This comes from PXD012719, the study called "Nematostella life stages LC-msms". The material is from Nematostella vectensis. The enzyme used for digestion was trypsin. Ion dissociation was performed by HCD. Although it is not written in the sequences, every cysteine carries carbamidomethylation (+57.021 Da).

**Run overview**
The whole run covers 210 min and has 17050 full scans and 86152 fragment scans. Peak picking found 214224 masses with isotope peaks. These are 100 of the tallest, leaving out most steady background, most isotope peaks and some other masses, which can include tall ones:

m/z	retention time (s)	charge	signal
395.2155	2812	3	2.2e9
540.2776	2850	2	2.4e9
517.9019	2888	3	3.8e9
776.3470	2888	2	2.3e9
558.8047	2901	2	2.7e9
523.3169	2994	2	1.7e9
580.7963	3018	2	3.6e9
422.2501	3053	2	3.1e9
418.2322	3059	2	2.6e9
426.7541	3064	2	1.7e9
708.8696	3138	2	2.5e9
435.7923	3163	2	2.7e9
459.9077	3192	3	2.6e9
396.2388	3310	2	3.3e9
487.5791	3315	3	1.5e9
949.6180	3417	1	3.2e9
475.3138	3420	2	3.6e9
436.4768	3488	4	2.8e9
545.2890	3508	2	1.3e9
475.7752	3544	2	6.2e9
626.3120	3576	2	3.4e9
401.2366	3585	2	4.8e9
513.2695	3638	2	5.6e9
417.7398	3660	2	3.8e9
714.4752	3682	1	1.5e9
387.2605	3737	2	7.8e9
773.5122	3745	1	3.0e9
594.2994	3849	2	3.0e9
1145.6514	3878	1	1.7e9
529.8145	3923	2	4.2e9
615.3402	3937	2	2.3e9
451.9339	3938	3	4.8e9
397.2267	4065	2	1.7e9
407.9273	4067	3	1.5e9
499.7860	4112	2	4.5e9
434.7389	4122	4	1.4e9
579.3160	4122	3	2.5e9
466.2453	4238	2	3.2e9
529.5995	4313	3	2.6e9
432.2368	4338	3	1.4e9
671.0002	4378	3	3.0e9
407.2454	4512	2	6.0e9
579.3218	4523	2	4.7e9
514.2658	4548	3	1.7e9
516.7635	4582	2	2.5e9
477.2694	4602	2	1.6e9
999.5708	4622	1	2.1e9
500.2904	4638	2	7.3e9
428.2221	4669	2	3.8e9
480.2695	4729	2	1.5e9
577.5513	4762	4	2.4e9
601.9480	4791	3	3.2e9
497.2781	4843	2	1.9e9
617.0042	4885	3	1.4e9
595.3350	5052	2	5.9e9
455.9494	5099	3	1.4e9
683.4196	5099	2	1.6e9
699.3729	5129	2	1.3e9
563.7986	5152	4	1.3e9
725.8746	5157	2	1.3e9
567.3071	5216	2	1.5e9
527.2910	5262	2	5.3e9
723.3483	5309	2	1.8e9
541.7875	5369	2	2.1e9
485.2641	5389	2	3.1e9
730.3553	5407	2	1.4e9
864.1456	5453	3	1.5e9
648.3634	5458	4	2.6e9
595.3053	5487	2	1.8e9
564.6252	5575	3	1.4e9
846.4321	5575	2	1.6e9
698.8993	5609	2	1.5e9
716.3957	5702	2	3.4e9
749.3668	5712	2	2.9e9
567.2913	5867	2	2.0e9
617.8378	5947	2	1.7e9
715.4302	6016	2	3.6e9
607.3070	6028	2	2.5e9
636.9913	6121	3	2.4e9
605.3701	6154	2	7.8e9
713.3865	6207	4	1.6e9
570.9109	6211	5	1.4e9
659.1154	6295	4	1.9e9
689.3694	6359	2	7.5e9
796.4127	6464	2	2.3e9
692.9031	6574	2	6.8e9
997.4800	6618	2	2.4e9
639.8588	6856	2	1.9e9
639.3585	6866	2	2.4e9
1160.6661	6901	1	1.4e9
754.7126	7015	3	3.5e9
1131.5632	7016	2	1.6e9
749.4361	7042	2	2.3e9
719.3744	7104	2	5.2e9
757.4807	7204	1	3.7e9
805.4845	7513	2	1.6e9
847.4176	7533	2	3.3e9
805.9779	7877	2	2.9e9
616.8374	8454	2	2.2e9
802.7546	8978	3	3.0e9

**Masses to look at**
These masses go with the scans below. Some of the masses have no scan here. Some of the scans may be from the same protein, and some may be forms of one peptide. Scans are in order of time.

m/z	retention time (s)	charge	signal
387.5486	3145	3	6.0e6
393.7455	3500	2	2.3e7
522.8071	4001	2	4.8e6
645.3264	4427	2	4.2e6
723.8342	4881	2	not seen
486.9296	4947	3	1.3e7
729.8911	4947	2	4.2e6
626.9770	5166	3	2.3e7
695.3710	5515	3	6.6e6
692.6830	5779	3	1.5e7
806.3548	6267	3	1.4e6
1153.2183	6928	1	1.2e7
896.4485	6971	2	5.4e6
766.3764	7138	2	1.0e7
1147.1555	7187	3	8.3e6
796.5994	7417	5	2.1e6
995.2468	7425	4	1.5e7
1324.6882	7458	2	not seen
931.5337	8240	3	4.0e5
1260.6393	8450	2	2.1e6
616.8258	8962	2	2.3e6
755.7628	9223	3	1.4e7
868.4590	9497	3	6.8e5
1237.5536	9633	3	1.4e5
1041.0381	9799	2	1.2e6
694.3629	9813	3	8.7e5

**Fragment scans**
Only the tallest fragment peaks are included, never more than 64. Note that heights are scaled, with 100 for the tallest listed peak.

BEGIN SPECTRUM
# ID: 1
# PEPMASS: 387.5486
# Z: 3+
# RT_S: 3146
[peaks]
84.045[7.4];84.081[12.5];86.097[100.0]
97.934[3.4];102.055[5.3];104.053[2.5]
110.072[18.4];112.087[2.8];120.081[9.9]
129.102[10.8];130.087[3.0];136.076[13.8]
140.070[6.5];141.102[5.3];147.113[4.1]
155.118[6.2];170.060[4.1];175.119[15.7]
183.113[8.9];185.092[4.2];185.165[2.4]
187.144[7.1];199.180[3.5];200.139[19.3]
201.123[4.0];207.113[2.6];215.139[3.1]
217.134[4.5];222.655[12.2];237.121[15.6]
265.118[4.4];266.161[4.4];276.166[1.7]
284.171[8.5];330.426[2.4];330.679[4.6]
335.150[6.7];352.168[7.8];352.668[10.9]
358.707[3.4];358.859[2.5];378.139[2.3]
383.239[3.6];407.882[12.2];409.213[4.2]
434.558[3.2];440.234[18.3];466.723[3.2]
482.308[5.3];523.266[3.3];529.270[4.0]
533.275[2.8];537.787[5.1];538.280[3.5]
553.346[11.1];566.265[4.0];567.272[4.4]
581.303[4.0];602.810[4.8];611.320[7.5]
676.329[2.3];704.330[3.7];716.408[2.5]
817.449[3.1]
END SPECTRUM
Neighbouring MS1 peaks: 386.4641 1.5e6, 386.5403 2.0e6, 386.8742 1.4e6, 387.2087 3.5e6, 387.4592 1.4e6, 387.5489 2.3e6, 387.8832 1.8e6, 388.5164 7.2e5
Match: ETITYAVVHK 99%
Peak annotations:
mz,ion
84.045,imm(E-H2O)
84.081,imm(K-NH3)
86.097,imm(L/I)
102.055,a1
110.072,imm(H)
129.102,y1-H2O
130.087,y1-NH3
136.076,imm(Y)
147.113,y1
266.161,y2-H2O
284.171,y2
358.707,y6++
383.239,y3
482.308,y4
553.346,y5
716.408,y6
817.449,y7

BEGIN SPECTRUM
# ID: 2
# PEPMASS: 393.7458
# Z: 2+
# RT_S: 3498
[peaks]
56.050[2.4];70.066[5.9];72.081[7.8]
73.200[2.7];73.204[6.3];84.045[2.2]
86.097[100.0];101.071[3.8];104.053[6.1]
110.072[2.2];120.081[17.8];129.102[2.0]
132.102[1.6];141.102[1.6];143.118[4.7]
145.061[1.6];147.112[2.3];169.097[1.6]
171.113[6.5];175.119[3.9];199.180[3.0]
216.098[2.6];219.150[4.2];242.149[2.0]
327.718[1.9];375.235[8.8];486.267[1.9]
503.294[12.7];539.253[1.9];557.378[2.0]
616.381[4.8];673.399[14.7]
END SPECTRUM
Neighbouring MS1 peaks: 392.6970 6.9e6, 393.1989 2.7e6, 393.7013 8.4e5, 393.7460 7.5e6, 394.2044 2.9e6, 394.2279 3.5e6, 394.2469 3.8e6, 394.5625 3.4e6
Match: LGLQSIR 99%
Peak annotations:
mz,ion
84.045,imm(Q-NH3)
86.097,imm(L/I)
101.071,imm(Q)
143.118,a2
171.113,b2
175.119,y1
216.098,internal-QS
242.149,internal-LQ
375.235,y3
486.267,y4-NH3
503.294,y4
616.381,y5
673.399,y6

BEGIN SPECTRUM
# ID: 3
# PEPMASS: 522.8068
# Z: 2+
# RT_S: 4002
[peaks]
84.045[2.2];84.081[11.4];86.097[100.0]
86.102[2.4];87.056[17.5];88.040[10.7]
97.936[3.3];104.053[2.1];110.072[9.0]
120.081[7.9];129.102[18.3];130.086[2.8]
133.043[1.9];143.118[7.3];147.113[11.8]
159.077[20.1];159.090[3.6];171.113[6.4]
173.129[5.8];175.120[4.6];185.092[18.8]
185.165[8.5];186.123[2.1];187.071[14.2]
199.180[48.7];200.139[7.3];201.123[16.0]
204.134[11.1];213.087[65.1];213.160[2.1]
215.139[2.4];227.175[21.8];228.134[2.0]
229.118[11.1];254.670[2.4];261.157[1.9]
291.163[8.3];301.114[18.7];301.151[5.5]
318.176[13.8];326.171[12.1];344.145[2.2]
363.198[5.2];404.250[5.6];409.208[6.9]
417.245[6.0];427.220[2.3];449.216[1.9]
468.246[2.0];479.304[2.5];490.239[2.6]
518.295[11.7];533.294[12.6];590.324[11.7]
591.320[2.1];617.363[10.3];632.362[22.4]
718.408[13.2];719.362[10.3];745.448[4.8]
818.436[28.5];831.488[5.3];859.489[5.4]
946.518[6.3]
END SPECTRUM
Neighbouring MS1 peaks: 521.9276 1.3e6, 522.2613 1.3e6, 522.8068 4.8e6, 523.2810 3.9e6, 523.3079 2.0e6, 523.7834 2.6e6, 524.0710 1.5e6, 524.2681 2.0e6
Match: LIVENLSTR 75%
Peak annotations:
mz,ion
84.045,imm(E-H2O)
86.097,imm(L/I)
87.056,imm(N)
175.120,y1
199.180,a2
227.175,b2
363.198,y3
590.324,y5
719.362,y6
818.436,y7
Likely also present: DANIVELSGK (2+, m/z 523.28): y1 147.113, b2 187.071, y2 204.134, y3 291.163, b3 301.114, y4 404.250, y5 533.294, y6 632.362, y7 745.448, y8 859.489

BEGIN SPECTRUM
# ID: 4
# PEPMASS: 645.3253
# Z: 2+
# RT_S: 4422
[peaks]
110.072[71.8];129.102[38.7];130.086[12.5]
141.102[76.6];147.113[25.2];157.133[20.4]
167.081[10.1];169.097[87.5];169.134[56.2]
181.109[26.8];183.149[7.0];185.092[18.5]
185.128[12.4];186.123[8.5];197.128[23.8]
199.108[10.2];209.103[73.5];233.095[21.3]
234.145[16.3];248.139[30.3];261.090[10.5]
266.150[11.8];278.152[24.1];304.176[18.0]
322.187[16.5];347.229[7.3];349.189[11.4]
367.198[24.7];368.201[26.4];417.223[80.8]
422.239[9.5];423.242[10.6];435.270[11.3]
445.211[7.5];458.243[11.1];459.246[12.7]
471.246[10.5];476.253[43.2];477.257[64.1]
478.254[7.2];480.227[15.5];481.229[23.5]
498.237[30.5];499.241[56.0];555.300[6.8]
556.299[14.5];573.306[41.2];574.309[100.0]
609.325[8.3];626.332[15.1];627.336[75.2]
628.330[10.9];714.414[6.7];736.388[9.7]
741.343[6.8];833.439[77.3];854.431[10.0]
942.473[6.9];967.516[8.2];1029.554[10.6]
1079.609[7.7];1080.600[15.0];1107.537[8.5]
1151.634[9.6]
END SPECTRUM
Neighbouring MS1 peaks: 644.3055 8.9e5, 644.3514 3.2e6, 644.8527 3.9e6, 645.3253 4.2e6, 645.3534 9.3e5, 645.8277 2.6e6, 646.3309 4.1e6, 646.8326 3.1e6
Match: EMPVPPVYTEK 90%
Peak annotations:
mz,ion
129.102,y1-H2O
130.086,y1-NH3
147.113,y1
233.095,a2
261.090,b2
417.223,y7++
458.243,y8-NH3++
736.388,y6
833.439,y7
1029.554,y9

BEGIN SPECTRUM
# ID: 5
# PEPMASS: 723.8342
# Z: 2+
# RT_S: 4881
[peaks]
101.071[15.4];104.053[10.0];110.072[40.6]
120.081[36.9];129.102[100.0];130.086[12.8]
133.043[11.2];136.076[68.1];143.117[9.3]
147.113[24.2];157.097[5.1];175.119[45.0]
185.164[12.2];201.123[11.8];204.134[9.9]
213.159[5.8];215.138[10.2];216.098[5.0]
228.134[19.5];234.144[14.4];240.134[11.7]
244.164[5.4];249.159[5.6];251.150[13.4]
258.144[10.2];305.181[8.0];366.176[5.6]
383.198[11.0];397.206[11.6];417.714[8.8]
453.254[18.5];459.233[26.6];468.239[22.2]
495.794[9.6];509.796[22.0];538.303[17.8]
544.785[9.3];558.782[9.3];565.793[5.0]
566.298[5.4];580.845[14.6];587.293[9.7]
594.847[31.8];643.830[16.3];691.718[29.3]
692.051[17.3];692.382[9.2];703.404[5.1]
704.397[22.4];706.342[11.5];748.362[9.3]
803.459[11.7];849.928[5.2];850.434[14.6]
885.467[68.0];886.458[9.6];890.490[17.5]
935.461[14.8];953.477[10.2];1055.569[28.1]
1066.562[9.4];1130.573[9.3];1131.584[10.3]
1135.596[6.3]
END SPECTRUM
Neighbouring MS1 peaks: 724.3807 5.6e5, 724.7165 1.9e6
Match: KEDYYGFFYSK 80%
Peak annotations:
mz,ion
120.081,imm(F)
129.102,y1-H2O
130.086,y1-NH3
136.076,imm(Y)
147.113,y1
234.144,y2
240.134,b2-H2O
258.144,b2
366.176,y6-NH3++
397.206,y3
748.362,y6

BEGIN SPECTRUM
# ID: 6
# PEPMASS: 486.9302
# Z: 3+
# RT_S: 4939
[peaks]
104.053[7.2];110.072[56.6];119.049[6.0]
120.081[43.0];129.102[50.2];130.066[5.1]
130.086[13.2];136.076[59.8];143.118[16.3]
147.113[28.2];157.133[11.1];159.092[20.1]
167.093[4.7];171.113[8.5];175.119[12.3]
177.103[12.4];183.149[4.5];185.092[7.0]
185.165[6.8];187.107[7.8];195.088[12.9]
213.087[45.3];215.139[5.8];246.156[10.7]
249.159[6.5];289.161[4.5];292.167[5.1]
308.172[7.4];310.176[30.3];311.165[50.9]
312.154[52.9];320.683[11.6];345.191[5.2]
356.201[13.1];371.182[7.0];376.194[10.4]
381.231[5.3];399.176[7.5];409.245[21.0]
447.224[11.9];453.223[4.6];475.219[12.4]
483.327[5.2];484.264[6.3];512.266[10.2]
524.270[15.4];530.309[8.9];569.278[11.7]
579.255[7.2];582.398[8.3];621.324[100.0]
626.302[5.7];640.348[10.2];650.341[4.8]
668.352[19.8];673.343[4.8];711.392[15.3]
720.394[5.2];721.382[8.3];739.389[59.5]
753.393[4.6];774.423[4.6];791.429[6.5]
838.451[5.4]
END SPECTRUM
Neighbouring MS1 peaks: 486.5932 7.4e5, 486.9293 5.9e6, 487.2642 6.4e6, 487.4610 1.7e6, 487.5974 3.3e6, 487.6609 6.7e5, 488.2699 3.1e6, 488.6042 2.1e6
Match: GFGHIGVAVPDVYK 99%
Peak annotations:
mz,ion
110.072,imm(H)
120.081,imm(F)
129.102,y1-H2O
130.086,y1-NH3
136.076,imm(Y)
143.118,internal-IG-CO
147.113,y1
167.093,internal-GH-CO
171.113,internal-IG
177.103,a2
185.092,internal-PD-CO
195.088,internal-GH
213.087,internal-PD
292.167,y2-H2O
308.172,internal-GHI
310.176,y2
311.165,y5++
312.154,internal-VPD
371.182,a4
399.176,b4
409.245,y3
475.219,internal-PDVY
484.264,a5
512.266,b5
524.270,y4
569.278,b6
621.324,y5
650.341,b7-H2O
668.352,b7
711.392,a8
720.394,y6
721.382,b8-H2O
739.389,b8
791.429,y7
838.451,b9

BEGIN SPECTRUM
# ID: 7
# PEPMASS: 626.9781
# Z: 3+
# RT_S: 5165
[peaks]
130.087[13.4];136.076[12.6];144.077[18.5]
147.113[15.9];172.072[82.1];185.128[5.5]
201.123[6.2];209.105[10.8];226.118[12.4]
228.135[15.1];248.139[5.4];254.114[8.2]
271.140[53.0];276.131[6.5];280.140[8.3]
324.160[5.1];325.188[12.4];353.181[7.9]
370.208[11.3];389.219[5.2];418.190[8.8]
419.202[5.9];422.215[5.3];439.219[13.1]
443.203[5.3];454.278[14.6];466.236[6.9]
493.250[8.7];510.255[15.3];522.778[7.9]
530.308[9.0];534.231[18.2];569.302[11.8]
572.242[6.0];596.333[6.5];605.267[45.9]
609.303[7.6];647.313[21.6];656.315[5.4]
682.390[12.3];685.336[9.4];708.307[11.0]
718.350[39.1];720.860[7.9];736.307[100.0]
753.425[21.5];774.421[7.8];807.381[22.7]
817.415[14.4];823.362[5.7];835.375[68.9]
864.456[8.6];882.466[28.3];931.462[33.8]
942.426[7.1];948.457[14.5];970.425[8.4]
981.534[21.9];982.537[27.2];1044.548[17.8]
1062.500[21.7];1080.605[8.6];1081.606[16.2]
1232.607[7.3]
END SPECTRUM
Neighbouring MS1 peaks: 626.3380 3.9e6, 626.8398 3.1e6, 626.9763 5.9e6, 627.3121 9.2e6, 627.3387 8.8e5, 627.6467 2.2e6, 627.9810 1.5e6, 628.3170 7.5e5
Match: RFDDAMVLNVAHAYEK 99%
Peak annotations:
mz,ion
130.087,y1-NH3
136.076,imm(Y)
144.077,b2-NH3++
147.113,y1
228.135,internal-LN
280.140,internal-AHA
324.160,y5++
418.190,b7++
419.202,b3
422.215,internal-NVAH
439.219,y3
443.203,internal-AHAY
466.236,y8++
510.255,y4
522.778,y9++
534.231,b4
605.267,b5
647.313,y5
685.336,b12++
708.307,a6
718.350,y6
720.860,b13++
736.307,b6
807.381,a7
817.415,y7
835.375,b7
931.462,y8
948.457,b8
1044.548,y9
1062.500,b9
1232.607,b11

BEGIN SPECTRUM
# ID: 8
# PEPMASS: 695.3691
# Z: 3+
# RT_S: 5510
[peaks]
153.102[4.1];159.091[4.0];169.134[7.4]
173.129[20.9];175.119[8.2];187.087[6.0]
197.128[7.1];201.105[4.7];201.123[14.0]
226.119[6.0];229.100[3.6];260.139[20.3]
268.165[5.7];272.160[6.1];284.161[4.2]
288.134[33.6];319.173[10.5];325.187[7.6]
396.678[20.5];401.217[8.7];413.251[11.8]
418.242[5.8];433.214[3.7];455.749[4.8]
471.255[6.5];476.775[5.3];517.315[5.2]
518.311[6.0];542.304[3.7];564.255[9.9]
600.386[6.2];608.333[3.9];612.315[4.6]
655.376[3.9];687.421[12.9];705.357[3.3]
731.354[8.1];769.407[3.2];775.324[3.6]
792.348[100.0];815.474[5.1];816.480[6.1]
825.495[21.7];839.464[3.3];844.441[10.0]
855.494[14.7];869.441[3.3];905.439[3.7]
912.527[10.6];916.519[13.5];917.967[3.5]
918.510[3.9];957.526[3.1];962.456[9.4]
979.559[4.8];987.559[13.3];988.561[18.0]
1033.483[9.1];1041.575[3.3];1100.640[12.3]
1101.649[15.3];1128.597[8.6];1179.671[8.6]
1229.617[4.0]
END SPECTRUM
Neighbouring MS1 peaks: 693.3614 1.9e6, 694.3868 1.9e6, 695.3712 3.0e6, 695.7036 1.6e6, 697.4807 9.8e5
Match: TVAIKDNIPVAGIPMMNGSR 99%
Peak annotations:
mz,ion
169.134,internal-PV-CO
173.129,a2
175.119,y1
197.128,internal-PV
201.105,internal-PM-CO
201.123,b2
229.100,internal-PM
268.165,internal-PVA
272.160,b3
319.173,y3
325.187,internal-NIP
396.678,y7++
433.214,y4
471.255,internal-IKDN
476.775,b9++
564.255,y5
775.324,y7-NH3
792.348,y7
855.494,b8
905.439,y8
962.456,y9
1033.483,y10
1179.671,b12
1229.617,y12

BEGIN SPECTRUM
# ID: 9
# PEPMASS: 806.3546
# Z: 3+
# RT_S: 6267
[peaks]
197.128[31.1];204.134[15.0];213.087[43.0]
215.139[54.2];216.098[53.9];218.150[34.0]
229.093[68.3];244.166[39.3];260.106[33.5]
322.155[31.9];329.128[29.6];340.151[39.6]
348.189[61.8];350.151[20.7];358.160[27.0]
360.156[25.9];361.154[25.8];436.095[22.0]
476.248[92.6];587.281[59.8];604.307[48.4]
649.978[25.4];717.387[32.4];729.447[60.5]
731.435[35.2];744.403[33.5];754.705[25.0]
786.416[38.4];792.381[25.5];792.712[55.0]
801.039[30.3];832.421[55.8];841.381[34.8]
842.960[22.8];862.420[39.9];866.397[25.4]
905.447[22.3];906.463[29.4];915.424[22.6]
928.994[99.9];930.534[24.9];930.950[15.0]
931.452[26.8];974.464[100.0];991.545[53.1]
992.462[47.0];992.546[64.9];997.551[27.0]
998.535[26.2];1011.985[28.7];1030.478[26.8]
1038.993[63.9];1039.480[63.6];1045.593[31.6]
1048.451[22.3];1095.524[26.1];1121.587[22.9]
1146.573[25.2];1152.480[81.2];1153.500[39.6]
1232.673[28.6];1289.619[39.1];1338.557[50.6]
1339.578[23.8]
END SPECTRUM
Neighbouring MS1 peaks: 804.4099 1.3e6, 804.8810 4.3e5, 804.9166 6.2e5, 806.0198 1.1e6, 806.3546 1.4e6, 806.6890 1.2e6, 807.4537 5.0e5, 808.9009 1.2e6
Match: SQNTLNAWYWCCDIQGAGSGK at M+1 98%
Peak annotations:
mz,ion
204.134,y2
216.098,b2
348.189,y4
436.095,internal-CCD
476.248,y6
587.281,y7-NH3
604.307,y7
717.387,y8
832.421,y9
915.424,b8
992.462,y10
1152.480,y11
1338.557,y12

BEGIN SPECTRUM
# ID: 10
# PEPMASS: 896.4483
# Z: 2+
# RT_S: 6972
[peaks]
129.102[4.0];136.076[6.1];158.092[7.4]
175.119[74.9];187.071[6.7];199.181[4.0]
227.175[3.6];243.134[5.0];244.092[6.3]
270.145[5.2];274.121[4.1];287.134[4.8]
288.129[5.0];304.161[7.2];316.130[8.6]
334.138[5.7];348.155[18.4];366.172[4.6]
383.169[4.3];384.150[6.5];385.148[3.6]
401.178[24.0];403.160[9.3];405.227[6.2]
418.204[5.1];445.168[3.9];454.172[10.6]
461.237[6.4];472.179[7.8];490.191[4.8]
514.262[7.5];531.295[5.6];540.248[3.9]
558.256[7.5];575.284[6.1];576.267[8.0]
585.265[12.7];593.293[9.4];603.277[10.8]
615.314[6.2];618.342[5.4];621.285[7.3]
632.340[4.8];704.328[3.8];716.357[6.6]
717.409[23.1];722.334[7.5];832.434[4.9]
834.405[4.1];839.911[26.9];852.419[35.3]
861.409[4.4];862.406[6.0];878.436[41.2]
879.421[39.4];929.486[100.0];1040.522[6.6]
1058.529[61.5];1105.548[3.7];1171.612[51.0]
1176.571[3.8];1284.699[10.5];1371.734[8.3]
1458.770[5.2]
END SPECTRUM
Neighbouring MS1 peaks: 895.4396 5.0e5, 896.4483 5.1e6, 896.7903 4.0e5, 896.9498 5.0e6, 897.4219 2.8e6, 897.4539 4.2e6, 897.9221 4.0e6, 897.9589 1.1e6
Match: EGFSSLIEPDVNVMVR 99%
Peak annotations:
mz,ion
158.092,y1-NH3
175.119,y1
187.071,b2
199.181,internal-LI-CO
227.175,internal-LI
243.134,internal-IE
316.130,b3-H2O
334.138,b3
403.160,b4-H2O
405.227,y3
490.191,b5-H2O
593.293,a6
603.277,b6-H2O
618.342,y5
621.285,b6
716.357,b7-H2O
717.409,y6
832.434,y7
929.486,y8
1040.522,y9-H2O
1058.529,y9
1171.612,y10
1284.699,y11
1371.734,y12
1458.770,y13

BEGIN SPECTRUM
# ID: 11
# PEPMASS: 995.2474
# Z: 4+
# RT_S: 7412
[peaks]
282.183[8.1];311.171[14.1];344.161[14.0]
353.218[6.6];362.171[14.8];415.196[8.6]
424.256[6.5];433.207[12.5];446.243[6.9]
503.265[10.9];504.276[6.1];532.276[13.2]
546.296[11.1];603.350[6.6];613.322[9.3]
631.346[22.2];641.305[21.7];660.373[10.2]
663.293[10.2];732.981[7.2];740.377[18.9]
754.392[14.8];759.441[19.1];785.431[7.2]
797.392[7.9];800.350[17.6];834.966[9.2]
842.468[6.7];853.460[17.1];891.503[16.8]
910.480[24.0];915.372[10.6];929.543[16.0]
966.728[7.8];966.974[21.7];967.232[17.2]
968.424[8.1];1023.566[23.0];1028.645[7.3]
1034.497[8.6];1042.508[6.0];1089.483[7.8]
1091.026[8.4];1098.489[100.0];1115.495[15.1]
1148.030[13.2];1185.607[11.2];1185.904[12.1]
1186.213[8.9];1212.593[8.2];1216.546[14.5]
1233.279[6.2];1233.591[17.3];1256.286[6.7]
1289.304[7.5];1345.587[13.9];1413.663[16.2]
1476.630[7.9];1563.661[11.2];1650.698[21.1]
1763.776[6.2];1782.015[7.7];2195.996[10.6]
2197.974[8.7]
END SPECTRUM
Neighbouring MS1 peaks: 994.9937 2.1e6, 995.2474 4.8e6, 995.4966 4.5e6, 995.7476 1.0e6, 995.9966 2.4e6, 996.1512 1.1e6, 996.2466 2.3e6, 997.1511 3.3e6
Match: IPAAACGIVGLKPTYGLVPYTAISSMETSLDHCGPMAK at M+1 99%
Peak annotations:
mz,ion
282.183,b3
311.171,internal-PAAA
344.161,internal-PTY-H2O
353.218,b4
362.171,internal-PTY
424.256,b5
433.207,internal-PYTA
446.243,y4
503.265,y5
532.276,internal-PTYGL
546.296,internal-PYTAI
631.346,internal-PTYGLV
641.305,b7
663.293,y6
754.392,b8
785.431,b16++
800.350,y7
853.460,b9
891.503,b18++
910.480,b10
915.372,y8
966.728,y37++++
966.974,y37++++ 13C
967.232,y37++++ 13C2
968.424,y18++
1023.566,b11
1089.483,y20-H2O++
1098.489,y20++
1115.495,y10
1148.030,y21++
1216.546,y11
1256.286,y36+++
1345.587,y12
1413.663,y26++
1476.630,y13
1563.661,y14
1650.698,y15
1763.776,y16
1782.015,b18
2195.996,y20

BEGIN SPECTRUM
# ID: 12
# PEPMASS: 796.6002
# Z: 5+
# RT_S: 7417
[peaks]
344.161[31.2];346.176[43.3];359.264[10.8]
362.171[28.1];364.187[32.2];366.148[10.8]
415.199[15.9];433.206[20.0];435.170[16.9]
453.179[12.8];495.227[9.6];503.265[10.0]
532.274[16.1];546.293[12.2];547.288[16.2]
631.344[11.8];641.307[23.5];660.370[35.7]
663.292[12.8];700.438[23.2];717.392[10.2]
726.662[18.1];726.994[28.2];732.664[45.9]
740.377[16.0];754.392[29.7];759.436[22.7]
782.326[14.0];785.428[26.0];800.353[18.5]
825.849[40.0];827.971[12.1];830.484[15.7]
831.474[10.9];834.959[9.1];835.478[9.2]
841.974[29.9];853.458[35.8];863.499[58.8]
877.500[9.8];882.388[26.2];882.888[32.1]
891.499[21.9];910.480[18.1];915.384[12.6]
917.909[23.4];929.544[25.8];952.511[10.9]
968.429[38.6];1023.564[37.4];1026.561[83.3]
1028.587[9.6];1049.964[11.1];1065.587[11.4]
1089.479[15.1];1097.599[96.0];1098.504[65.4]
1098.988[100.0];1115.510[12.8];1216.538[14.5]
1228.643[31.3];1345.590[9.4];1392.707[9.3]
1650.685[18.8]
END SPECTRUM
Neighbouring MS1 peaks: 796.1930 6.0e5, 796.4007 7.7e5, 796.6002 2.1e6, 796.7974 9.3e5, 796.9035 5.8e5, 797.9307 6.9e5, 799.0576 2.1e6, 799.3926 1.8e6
Match: IPAAACGIVGLKPTYGLVPYTAISSMETSLDHCGPMAK at M+2 99%
Peak annotations:
mz,ion
344.161,internal-PTY-H2O
362.171,internal-PTY
433.206,internal-PYTA
503.265,y5
532.274,internal-PTYGL
546.293,internal-PYTAI
631.344,internal-PTYGLV
641.307,b7
663.292,y6
732.664,y20+++
754.392,b8
782.326,y14++
785.428,b16++
800.353,y7
825.849,y15++
841.974,b17++
853.458,b9
882.388,y16++
882.888,y16++ 13C
891.499,b18++
910.480,b10
915.384,y8
917.909,y17++
968.429,y18++
1023.564,b11
1049.964,y19++
1089.479,y20-H2O++
1098.504,y20++
1115.510,y10
1216.538,y11
1345.590,y12
1650.685,y15

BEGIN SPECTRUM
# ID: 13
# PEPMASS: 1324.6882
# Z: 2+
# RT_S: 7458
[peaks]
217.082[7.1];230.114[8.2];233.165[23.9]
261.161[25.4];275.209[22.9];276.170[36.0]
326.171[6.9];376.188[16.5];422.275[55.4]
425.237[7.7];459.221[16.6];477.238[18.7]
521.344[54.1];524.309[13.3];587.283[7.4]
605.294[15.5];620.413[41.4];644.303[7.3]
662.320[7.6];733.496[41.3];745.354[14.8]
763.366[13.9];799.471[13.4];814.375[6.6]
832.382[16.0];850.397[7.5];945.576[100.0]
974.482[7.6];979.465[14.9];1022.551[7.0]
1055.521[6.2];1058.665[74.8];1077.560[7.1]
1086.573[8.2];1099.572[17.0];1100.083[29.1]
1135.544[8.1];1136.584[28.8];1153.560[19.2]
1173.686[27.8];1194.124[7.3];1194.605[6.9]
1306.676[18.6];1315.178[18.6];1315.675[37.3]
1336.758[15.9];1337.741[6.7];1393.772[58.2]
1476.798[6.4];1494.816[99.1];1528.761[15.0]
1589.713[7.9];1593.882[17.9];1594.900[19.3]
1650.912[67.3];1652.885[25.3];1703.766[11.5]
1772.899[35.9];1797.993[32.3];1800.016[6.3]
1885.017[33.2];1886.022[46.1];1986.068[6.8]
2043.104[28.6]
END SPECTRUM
Match: FLDTQGTSFGVTGYDLPDIVVFKK at M+1 99%
Peak annotations:
mz,ion
217.082,internal-DT
230.114,internal-TQ
233.165,a2
261.161,b2
275.209,y2
276.170,internal-FK
326.171,internal-DLP
376.188,b3
422.275,y3
425.237,internal-PDIV
459.221,b4-H2O
477.238,b4
521.344,y4
524.309,internal-PDIVV
587.283,b5-H2O
605.294,b5
620.413,y5
644.303,b6-H2O
662.320,b6
733.496,y6
745.354,b7-H2O
763.366,b7
832.382,b8-H2O
850.397,b8
945.576,y8
979.465,b9-H2O
1058.665,y9
1077.560,y20-NH3++
1135.544,b11-H2O
1136.584,y21++
1153.560,b11
1173.686,y10
1194.124,y22++
1315.178,prec-H2O++
1315.675,prec-NH3++
1336.758,y11
1393.772,y12
1476.798,y13-H2O
1494.816,y13
1589.713,b15
1593.882,y14
1650.912,y15
1797.993,y16
1885.017,y17
1886.022,y17 13C
1986.068,y18
2043.104,y19

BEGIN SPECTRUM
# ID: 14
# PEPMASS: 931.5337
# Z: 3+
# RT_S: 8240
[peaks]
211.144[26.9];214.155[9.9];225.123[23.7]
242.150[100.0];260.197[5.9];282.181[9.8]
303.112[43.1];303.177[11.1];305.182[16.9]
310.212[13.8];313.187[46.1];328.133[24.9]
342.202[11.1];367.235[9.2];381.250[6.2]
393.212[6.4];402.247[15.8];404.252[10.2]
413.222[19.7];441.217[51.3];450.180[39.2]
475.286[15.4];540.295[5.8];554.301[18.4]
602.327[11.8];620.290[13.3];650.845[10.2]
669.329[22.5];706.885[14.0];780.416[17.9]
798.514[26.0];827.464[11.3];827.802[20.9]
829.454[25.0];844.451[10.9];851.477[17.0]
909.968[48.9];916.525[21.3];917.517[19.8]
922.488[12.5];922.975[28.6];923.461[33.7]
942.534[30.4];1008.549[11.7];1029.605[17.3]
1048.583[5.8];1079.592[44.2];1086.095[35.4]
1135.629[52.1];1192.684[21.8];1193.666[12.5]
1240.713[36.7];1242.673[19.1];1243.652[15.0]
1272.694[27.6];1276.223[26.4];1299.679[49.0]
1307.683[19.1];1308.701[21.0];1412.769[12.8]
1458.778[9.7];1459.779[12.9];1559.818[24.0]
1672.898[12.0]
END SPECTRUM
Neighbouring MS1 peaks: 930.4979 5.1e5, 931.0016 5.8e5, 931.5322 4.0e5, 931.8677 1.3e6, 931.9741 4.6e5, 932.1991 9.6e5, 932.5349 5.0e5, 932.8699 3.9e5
Match: IQAPLVGVQTLLTWHSSYPLLAVASK 90%
Peak annotations:
mz,ion
214.155,a2
225.123,b2-NH3
242.150,b2
282.181,internal-APL
305.182,y3
310.212,internal-PLV
313.187,b3
367.235,internal-PLVG
381.250,internal-APLV
393.212,b4-NH3
404.252,y4
475.286,y5
780.416,y14++
798.514,y8
827.464,y23+++
827.802,y23+++ 13C
1048.583,y19-H2O++
1086.095,y20++
1135.629,y11
1240.713,y23++
1272.694,y12
1276.223,y24++
1458.778,y13
1459.779,y13 13C
1559.818,y14
1672.898,y15

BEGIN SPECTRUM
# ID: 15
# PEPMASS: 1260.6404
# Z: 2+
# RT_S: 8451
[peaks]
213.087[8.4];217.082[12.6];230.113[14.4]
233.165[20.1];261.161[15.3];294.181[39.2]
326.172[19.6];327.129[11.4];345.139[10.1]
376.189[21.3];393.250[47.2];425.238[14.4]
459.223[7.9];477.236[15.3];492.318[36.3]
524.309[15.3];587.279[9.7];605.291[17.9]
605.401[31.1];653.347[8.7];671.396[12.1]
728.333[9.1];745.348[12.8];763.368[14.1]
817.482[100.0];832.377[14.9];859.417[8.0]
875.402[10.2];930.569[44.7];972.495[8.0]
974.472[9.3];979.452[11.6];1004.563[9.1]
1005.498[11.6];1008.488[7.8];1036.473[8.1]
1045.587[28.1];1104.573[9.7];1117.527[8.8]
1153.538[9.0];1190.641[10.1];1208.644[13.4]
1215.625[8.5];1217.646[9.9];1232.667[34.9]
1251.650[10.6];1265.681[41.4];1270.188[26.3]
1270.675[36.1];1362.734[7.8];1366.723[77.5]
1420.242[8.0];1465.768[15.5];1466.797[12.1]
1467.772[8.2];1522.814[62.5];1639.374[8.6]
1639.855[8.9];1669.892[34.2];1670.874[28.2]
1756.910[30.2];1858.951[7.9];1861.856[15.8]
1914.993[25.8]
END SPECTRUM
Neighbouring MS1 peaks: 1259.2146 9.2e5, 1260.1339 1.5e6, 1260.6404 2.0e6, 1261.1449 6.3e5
Match: FLDTQGTSFGVTGYDLPDIVVFK at M+1 99%
Peak annotations:
mz,ion
213.087,internal-PD
217.082,internal-DT
230.113,internal-TQ
233.165,a2
261.161,b2
294.181,y2
326.172,internal-DLP
327.129,internal-DTQ-H2O
345.139,internal-DTQ
376.189,b3
393.250,y3
425.238,internal-PDIV
459.223,b4-H2O
477.236,b4
492.318,y4
524.309,internal-PDIVV
587.279,b5-H2O
605.291,b5
605.401,y5
745.348,b7-H2O
763.368,b7
817.482,y7
832.377,b8-H2O
930.569,y8
979.452,b9-H2O
1036.473,b10-H2O
1045.587,y9
1153.538,b11
1190.641,y10-H2O
1208.644,y10
1251.650,prec-NH3++
1265.681,y11
1366.723,y12
1465.768,y13
1522.814,y14
1669.892,y15
1756.910,y16
1914.993,y18

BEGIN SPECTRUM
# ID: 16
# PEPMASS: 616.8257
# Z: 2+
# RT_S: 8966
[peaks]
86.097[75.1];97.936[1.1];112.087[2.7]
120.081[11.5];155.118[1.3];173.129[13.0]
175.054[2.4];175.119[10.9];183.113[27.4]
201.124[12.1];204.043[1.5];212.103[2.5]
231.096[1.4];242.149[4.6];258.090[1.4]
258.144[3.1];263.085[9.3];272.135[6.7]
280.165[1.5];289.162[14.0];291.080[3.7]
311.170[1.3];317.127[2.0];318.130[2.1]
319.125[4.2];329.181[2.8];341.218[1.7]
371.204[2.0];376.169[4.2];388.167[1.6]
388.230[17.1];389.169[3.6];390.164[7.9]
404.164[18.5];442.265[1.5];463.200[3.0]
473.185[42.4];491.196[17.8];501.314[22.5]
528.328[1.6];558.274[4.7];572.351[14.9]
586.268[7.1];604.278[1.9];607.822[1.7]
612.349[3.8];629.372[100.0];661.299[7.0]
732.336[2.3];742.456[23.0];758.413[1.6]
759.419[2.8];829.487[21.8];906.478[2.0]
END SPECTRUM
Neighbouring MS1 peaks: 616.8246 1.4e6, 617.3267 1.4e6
Match: none found

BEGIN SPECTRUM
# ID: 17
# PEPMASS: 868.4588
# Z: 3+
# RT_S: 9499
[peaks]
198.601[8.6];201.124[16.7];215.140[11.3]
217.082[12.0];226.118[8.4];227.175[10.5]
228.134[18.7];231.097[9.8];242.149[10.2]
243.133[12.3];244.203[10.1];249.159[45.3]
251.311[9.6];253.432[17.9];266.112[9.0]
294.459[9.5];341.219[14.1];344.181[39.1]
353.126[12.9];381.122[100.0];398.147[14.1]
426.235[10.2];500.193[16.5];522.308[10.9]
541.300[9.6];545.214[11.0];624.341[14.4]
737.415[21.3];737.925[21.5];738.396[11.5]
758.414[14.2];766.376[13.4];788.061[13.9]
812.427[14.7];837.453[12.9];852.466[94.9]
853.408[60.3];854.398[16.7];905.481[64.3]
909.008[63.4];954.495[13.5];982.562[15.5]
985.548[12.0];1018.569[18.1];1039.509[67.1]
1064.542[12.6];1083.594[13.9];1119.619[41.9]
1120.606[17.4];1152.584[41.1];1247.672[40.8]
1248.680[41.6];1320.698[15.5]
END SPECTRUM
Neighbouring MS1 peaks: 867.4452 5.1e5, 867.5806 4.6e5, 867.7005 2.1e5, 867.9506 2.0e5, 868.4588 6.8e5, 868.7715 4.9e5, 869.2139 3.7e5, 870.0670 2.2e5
Match: WINALDVAPDAGLLLSVSEDTFVR at M+2 90%
Peak annotations:
mz,ion
242.149,internal-AGL
522.308,y4
624.341,y11-H2O++
766.376,y6
812.427,b7
853.408,y7
1039.509,y9
1152.584,y10
1247.672,y11-H2O
1248.680,y11-H2O 13C

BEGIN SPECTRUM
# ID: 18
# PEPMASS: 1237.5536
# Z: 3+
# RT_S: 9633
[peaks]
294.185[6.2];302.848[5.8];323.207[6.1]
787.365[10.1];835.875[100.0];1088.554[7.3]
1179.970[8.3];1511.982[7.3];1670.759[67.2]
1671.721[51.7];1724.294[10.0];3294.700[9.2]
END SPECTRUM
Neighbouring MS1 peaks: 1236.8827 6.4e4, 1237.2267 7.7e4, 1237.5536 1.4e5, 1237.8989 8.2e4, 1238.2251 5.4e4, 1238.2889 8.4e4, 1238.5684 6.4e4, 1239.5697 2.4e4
Match: GVQ[Deamidated]MFDPDGSIMVFWQSLPPCEATEVYSQFSR at M+1 20% / GVQMFDPDGSIMVFWQSLPPCEATEVYSQFSR at M+2 20% / GVQMFDPDGSIMVFWQ[Deamidated]SLPPCEATEVYSQFSR at M+1 20%
Either deamidation, or the instrument picked a heavier isotope.
Peak annotations (first sequence):
mz,ion
787.365,y6
835.875,y14++
1670.759,y14

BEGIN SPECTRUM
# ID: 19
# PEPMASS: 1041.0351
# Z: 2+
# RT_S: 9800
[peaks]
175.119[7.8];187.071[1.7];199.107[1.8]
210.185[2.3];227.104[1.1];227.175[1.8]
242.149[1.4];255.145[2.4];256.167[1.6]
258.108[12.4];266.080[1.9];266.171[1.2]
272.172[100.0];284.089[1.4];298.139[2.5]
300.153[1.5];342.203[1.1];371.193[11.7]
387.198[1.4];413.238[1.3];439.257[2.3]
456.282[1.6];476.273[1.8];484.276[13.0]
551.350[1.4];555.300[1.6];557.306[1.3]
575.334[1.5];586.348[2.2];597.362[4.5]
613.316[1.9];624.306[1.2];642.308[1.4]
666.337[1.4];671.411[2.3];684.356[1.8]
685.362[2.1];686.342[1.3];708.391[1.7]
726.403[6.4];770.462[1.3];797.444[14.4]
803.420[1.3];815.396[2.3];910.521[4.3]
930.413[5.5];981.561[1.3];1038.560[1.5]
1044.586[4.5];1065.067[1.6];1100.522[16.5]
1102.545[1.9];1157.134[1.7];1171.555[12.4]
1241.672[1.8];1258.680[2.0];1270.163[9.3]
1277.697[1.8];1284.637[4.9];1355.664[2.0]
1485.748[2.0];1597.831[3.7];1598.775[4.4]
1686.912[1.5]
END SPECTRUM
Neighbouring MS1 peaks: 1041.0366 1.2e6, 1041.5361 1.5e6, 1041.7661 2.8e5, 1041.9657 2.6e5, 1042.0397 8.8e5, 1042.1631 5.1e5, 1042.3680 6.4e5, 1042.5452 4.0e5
Match: DAALLLEAIAGLDEEGLDPR 90%
Peak annotations:
mz,ion
175.119,y1
187.071,b2
227.175,internal-LL
242.149,internal-IAG
255.145,y2-NH3
256.167,internal-AAL
258.108,b3
272.172,y2
300.153,internal-EGL
371.193,b4
387.198,y3
456.282,a5
484.276,b5
557.306,y5
597.362,b6
686.342,y6
708.391,b7-H2O
726.403,b7
797.444,b8
815.396,y7
910.521,b9
930.413,y8
981.561,b10
1100.522,y10
1171.555,y11
1284.637,y12
1355.664,y13

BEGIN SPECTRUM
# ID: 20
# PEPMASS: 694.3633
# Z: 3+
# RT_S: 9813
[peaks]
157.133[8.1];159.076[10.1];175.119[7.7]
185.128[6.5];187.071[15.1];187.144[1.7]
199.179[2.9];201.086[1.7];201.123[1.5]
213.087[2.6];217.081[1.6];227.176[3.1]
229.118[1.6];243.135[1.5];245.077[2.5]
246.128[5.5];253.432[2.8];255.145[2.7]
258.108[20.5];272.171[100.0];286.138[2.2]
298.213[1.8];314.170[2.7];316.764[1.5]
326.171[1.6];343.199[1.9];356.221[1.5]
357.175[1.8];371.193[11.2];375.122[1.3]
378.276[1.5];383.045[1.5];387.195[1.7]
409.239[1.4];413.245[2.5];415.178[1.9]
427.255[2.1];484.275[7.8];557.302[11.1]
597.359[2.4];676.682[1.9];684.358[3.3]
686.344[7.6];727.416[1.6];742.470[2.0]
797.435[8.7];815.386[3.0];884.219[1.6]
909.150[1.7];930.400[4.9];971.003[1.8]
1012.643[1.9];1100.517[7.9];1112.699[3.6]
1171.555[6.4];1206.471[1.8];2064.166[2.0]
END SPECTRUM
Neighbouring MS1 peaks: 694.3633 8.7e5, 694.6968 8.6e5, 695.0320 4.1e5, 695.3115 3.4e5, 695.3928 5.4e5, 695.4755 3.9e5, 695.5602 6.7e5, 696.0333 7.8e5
The same neutral mass as scan 19, in a different charge state and at about the same time. Recurring here: that scan's y1, y2, y3, y5, y6, y7, y10 and y11.
Match: DAALLLEAIAGLDEEGLDPR 99%
Peak annotations:
mz,ion
157.133,internal-AL-CO
159.076,a2
175.119,y1
185.128,internal-AL
187.071,b2
199.179,internal-LL-CO
201.086,internal-EA
201.123,internal-LD-CO
213.087,internal-DP
217.081,internal-DE-CO
227.176,internal-LL
229.118,internal-LD
243.135,internal-LE
245.077,internal-DE
255.145,y2-NH3
258.108,b3
272.171,y2
286.138,internal-GLD
298.213,internal-ALL
314.170,internal-LEA
326.171,internal-LDP
343.199,a4
357.175,internal-AGLD
371.193,b4
387.195,y3
415.178,internal-GLDE
427.255,internal-LLEA
484.275,b5
557.302,y5
597.359,b6
686.344,y6
797.435,b8
815.386,y7
1100.517,y10
1171.555,y11

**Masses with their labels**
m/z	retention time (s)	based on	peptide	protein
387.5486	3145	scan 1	ETITYAVVHK	WD repeat-containing protein 54 beta-propeller domain-containing protein (A7S438)
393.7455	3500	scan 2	LGLQSIR	ADP-ribosylation factor 4 (A7RJE1)
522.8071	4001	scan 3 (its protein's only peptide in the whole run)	LIVENLSTR (uncertain)	RRM domain-containing protein (A7RL13), if the peptide is right (rests on one peptide)
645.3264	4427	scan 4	EMPVPPVYTEK	Amidase domain-containing protein (A7SDJ7)
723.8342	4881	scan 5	KEDYYGFFYSK (uncertain)	Amidase domain-containing protein (A7SDJ7), if the peptide is right
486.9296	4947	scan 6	GFGHIGVAVPDVYK	lactoylglutathione lyase (A7S7N5)
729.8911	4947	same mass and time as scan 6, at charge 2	GFGHIGVAVPDVYK	lactoylglutathione lyase (A7S7N5)
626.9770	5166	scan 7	RFDDAMVLNVAHAYEK	Amidase domain-containing protein (A7SDJ7)
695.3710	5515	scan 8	TVAIKDNIPVAGIPMMNGSR	Amidase domain-containing protein (A7SDJ7)
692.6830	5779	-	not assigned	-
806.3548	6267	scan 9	SQNTLNAWYWCCDIQGAGSGK at M+1	Amidase domain-containing protein (A7SDJ7)
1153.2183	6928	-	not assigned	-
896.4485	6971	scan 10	EGFSSLIEPDVNVMVR	Amidase domain-containing protein (A7SDJ7)
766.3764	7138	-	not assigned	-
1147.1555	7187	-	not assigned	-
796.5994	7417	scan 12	IPAAACGIVGLKPTYGLVPYTAISSMETSLDHCGPMAK at M+2	Amidase domain-containing protein (A7SDJ7)
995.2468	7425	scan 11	IPAAACGIVGLKPTYGLVPYTAISSMETSLDHCGPMAK at M+1	Amidase domain-containing protein (A7SDJ7)
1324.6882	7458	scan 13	FLDTQGTSFGVTGYDLPDIVVFKK at M+1	WD repeat-containing protein 54 beta-propeller domain-containing protein (A7S438)
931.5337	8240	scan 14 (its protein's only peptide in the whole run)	IQAPLVGVQTLLTWHSSYPLLAVASK	IFT140 first beta-propeller domain-containing protein (A7SLF1) (rests on one peptide)
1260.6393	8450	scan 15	FLDTQGTSFGVTGYDLPDIVVFK at M+1	WD repeat-containing protein 54 beta-propeller domain-containing protein (A7S438)
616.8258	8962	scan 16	not assigned	-
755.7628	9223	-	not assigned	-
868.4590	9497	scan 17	WINALDVAPDAGLLLSVSEDTFVR at M+2	WD repeat-containing protein 54 beta-propeller domain-containing protein (A7S438)
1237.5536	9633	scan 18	GVQ[Deamidated]MFDPDGSIMVFWQSLPPCEATEVYSQFSR at M+1 (only a guess)	WD repeat-containing protein 54 beta-propeller domain-containing protein (A7S438), if the peptide is right
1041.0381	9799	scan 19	DAALLLEAIAGLDEEGLDPR	Amidase domain-containing protein (A7SDJ7)
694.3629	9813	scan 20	DAALLLEAIAGLDEEGLDPR	Amidase domain-containing protein (A7SDJ7)

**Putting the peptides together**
- Scans 1, 13, 15 and 17: 4 peptides of WD repeat-containing protein 54 beta-propeller domain-containing protein (NEMVEDRAFT_v1g166198, A7S438). These scans cover residues 30-39, 247-270 and 301-324 of its 324 residues. Scan 18 may belong here too.
- Scans 4, 7, 8, 9, 10, 11, 12, 19 and 20: 7 peptides of Amidase domain-containing protein (NEMVEDRAFT_v1g188563, A7SDJ7). These scans cover residues 90-110, 115-134, 221-258, 262-281, 285-295, 310-325 and 454-469 of its 476 residues. Scan 5 may belong here too.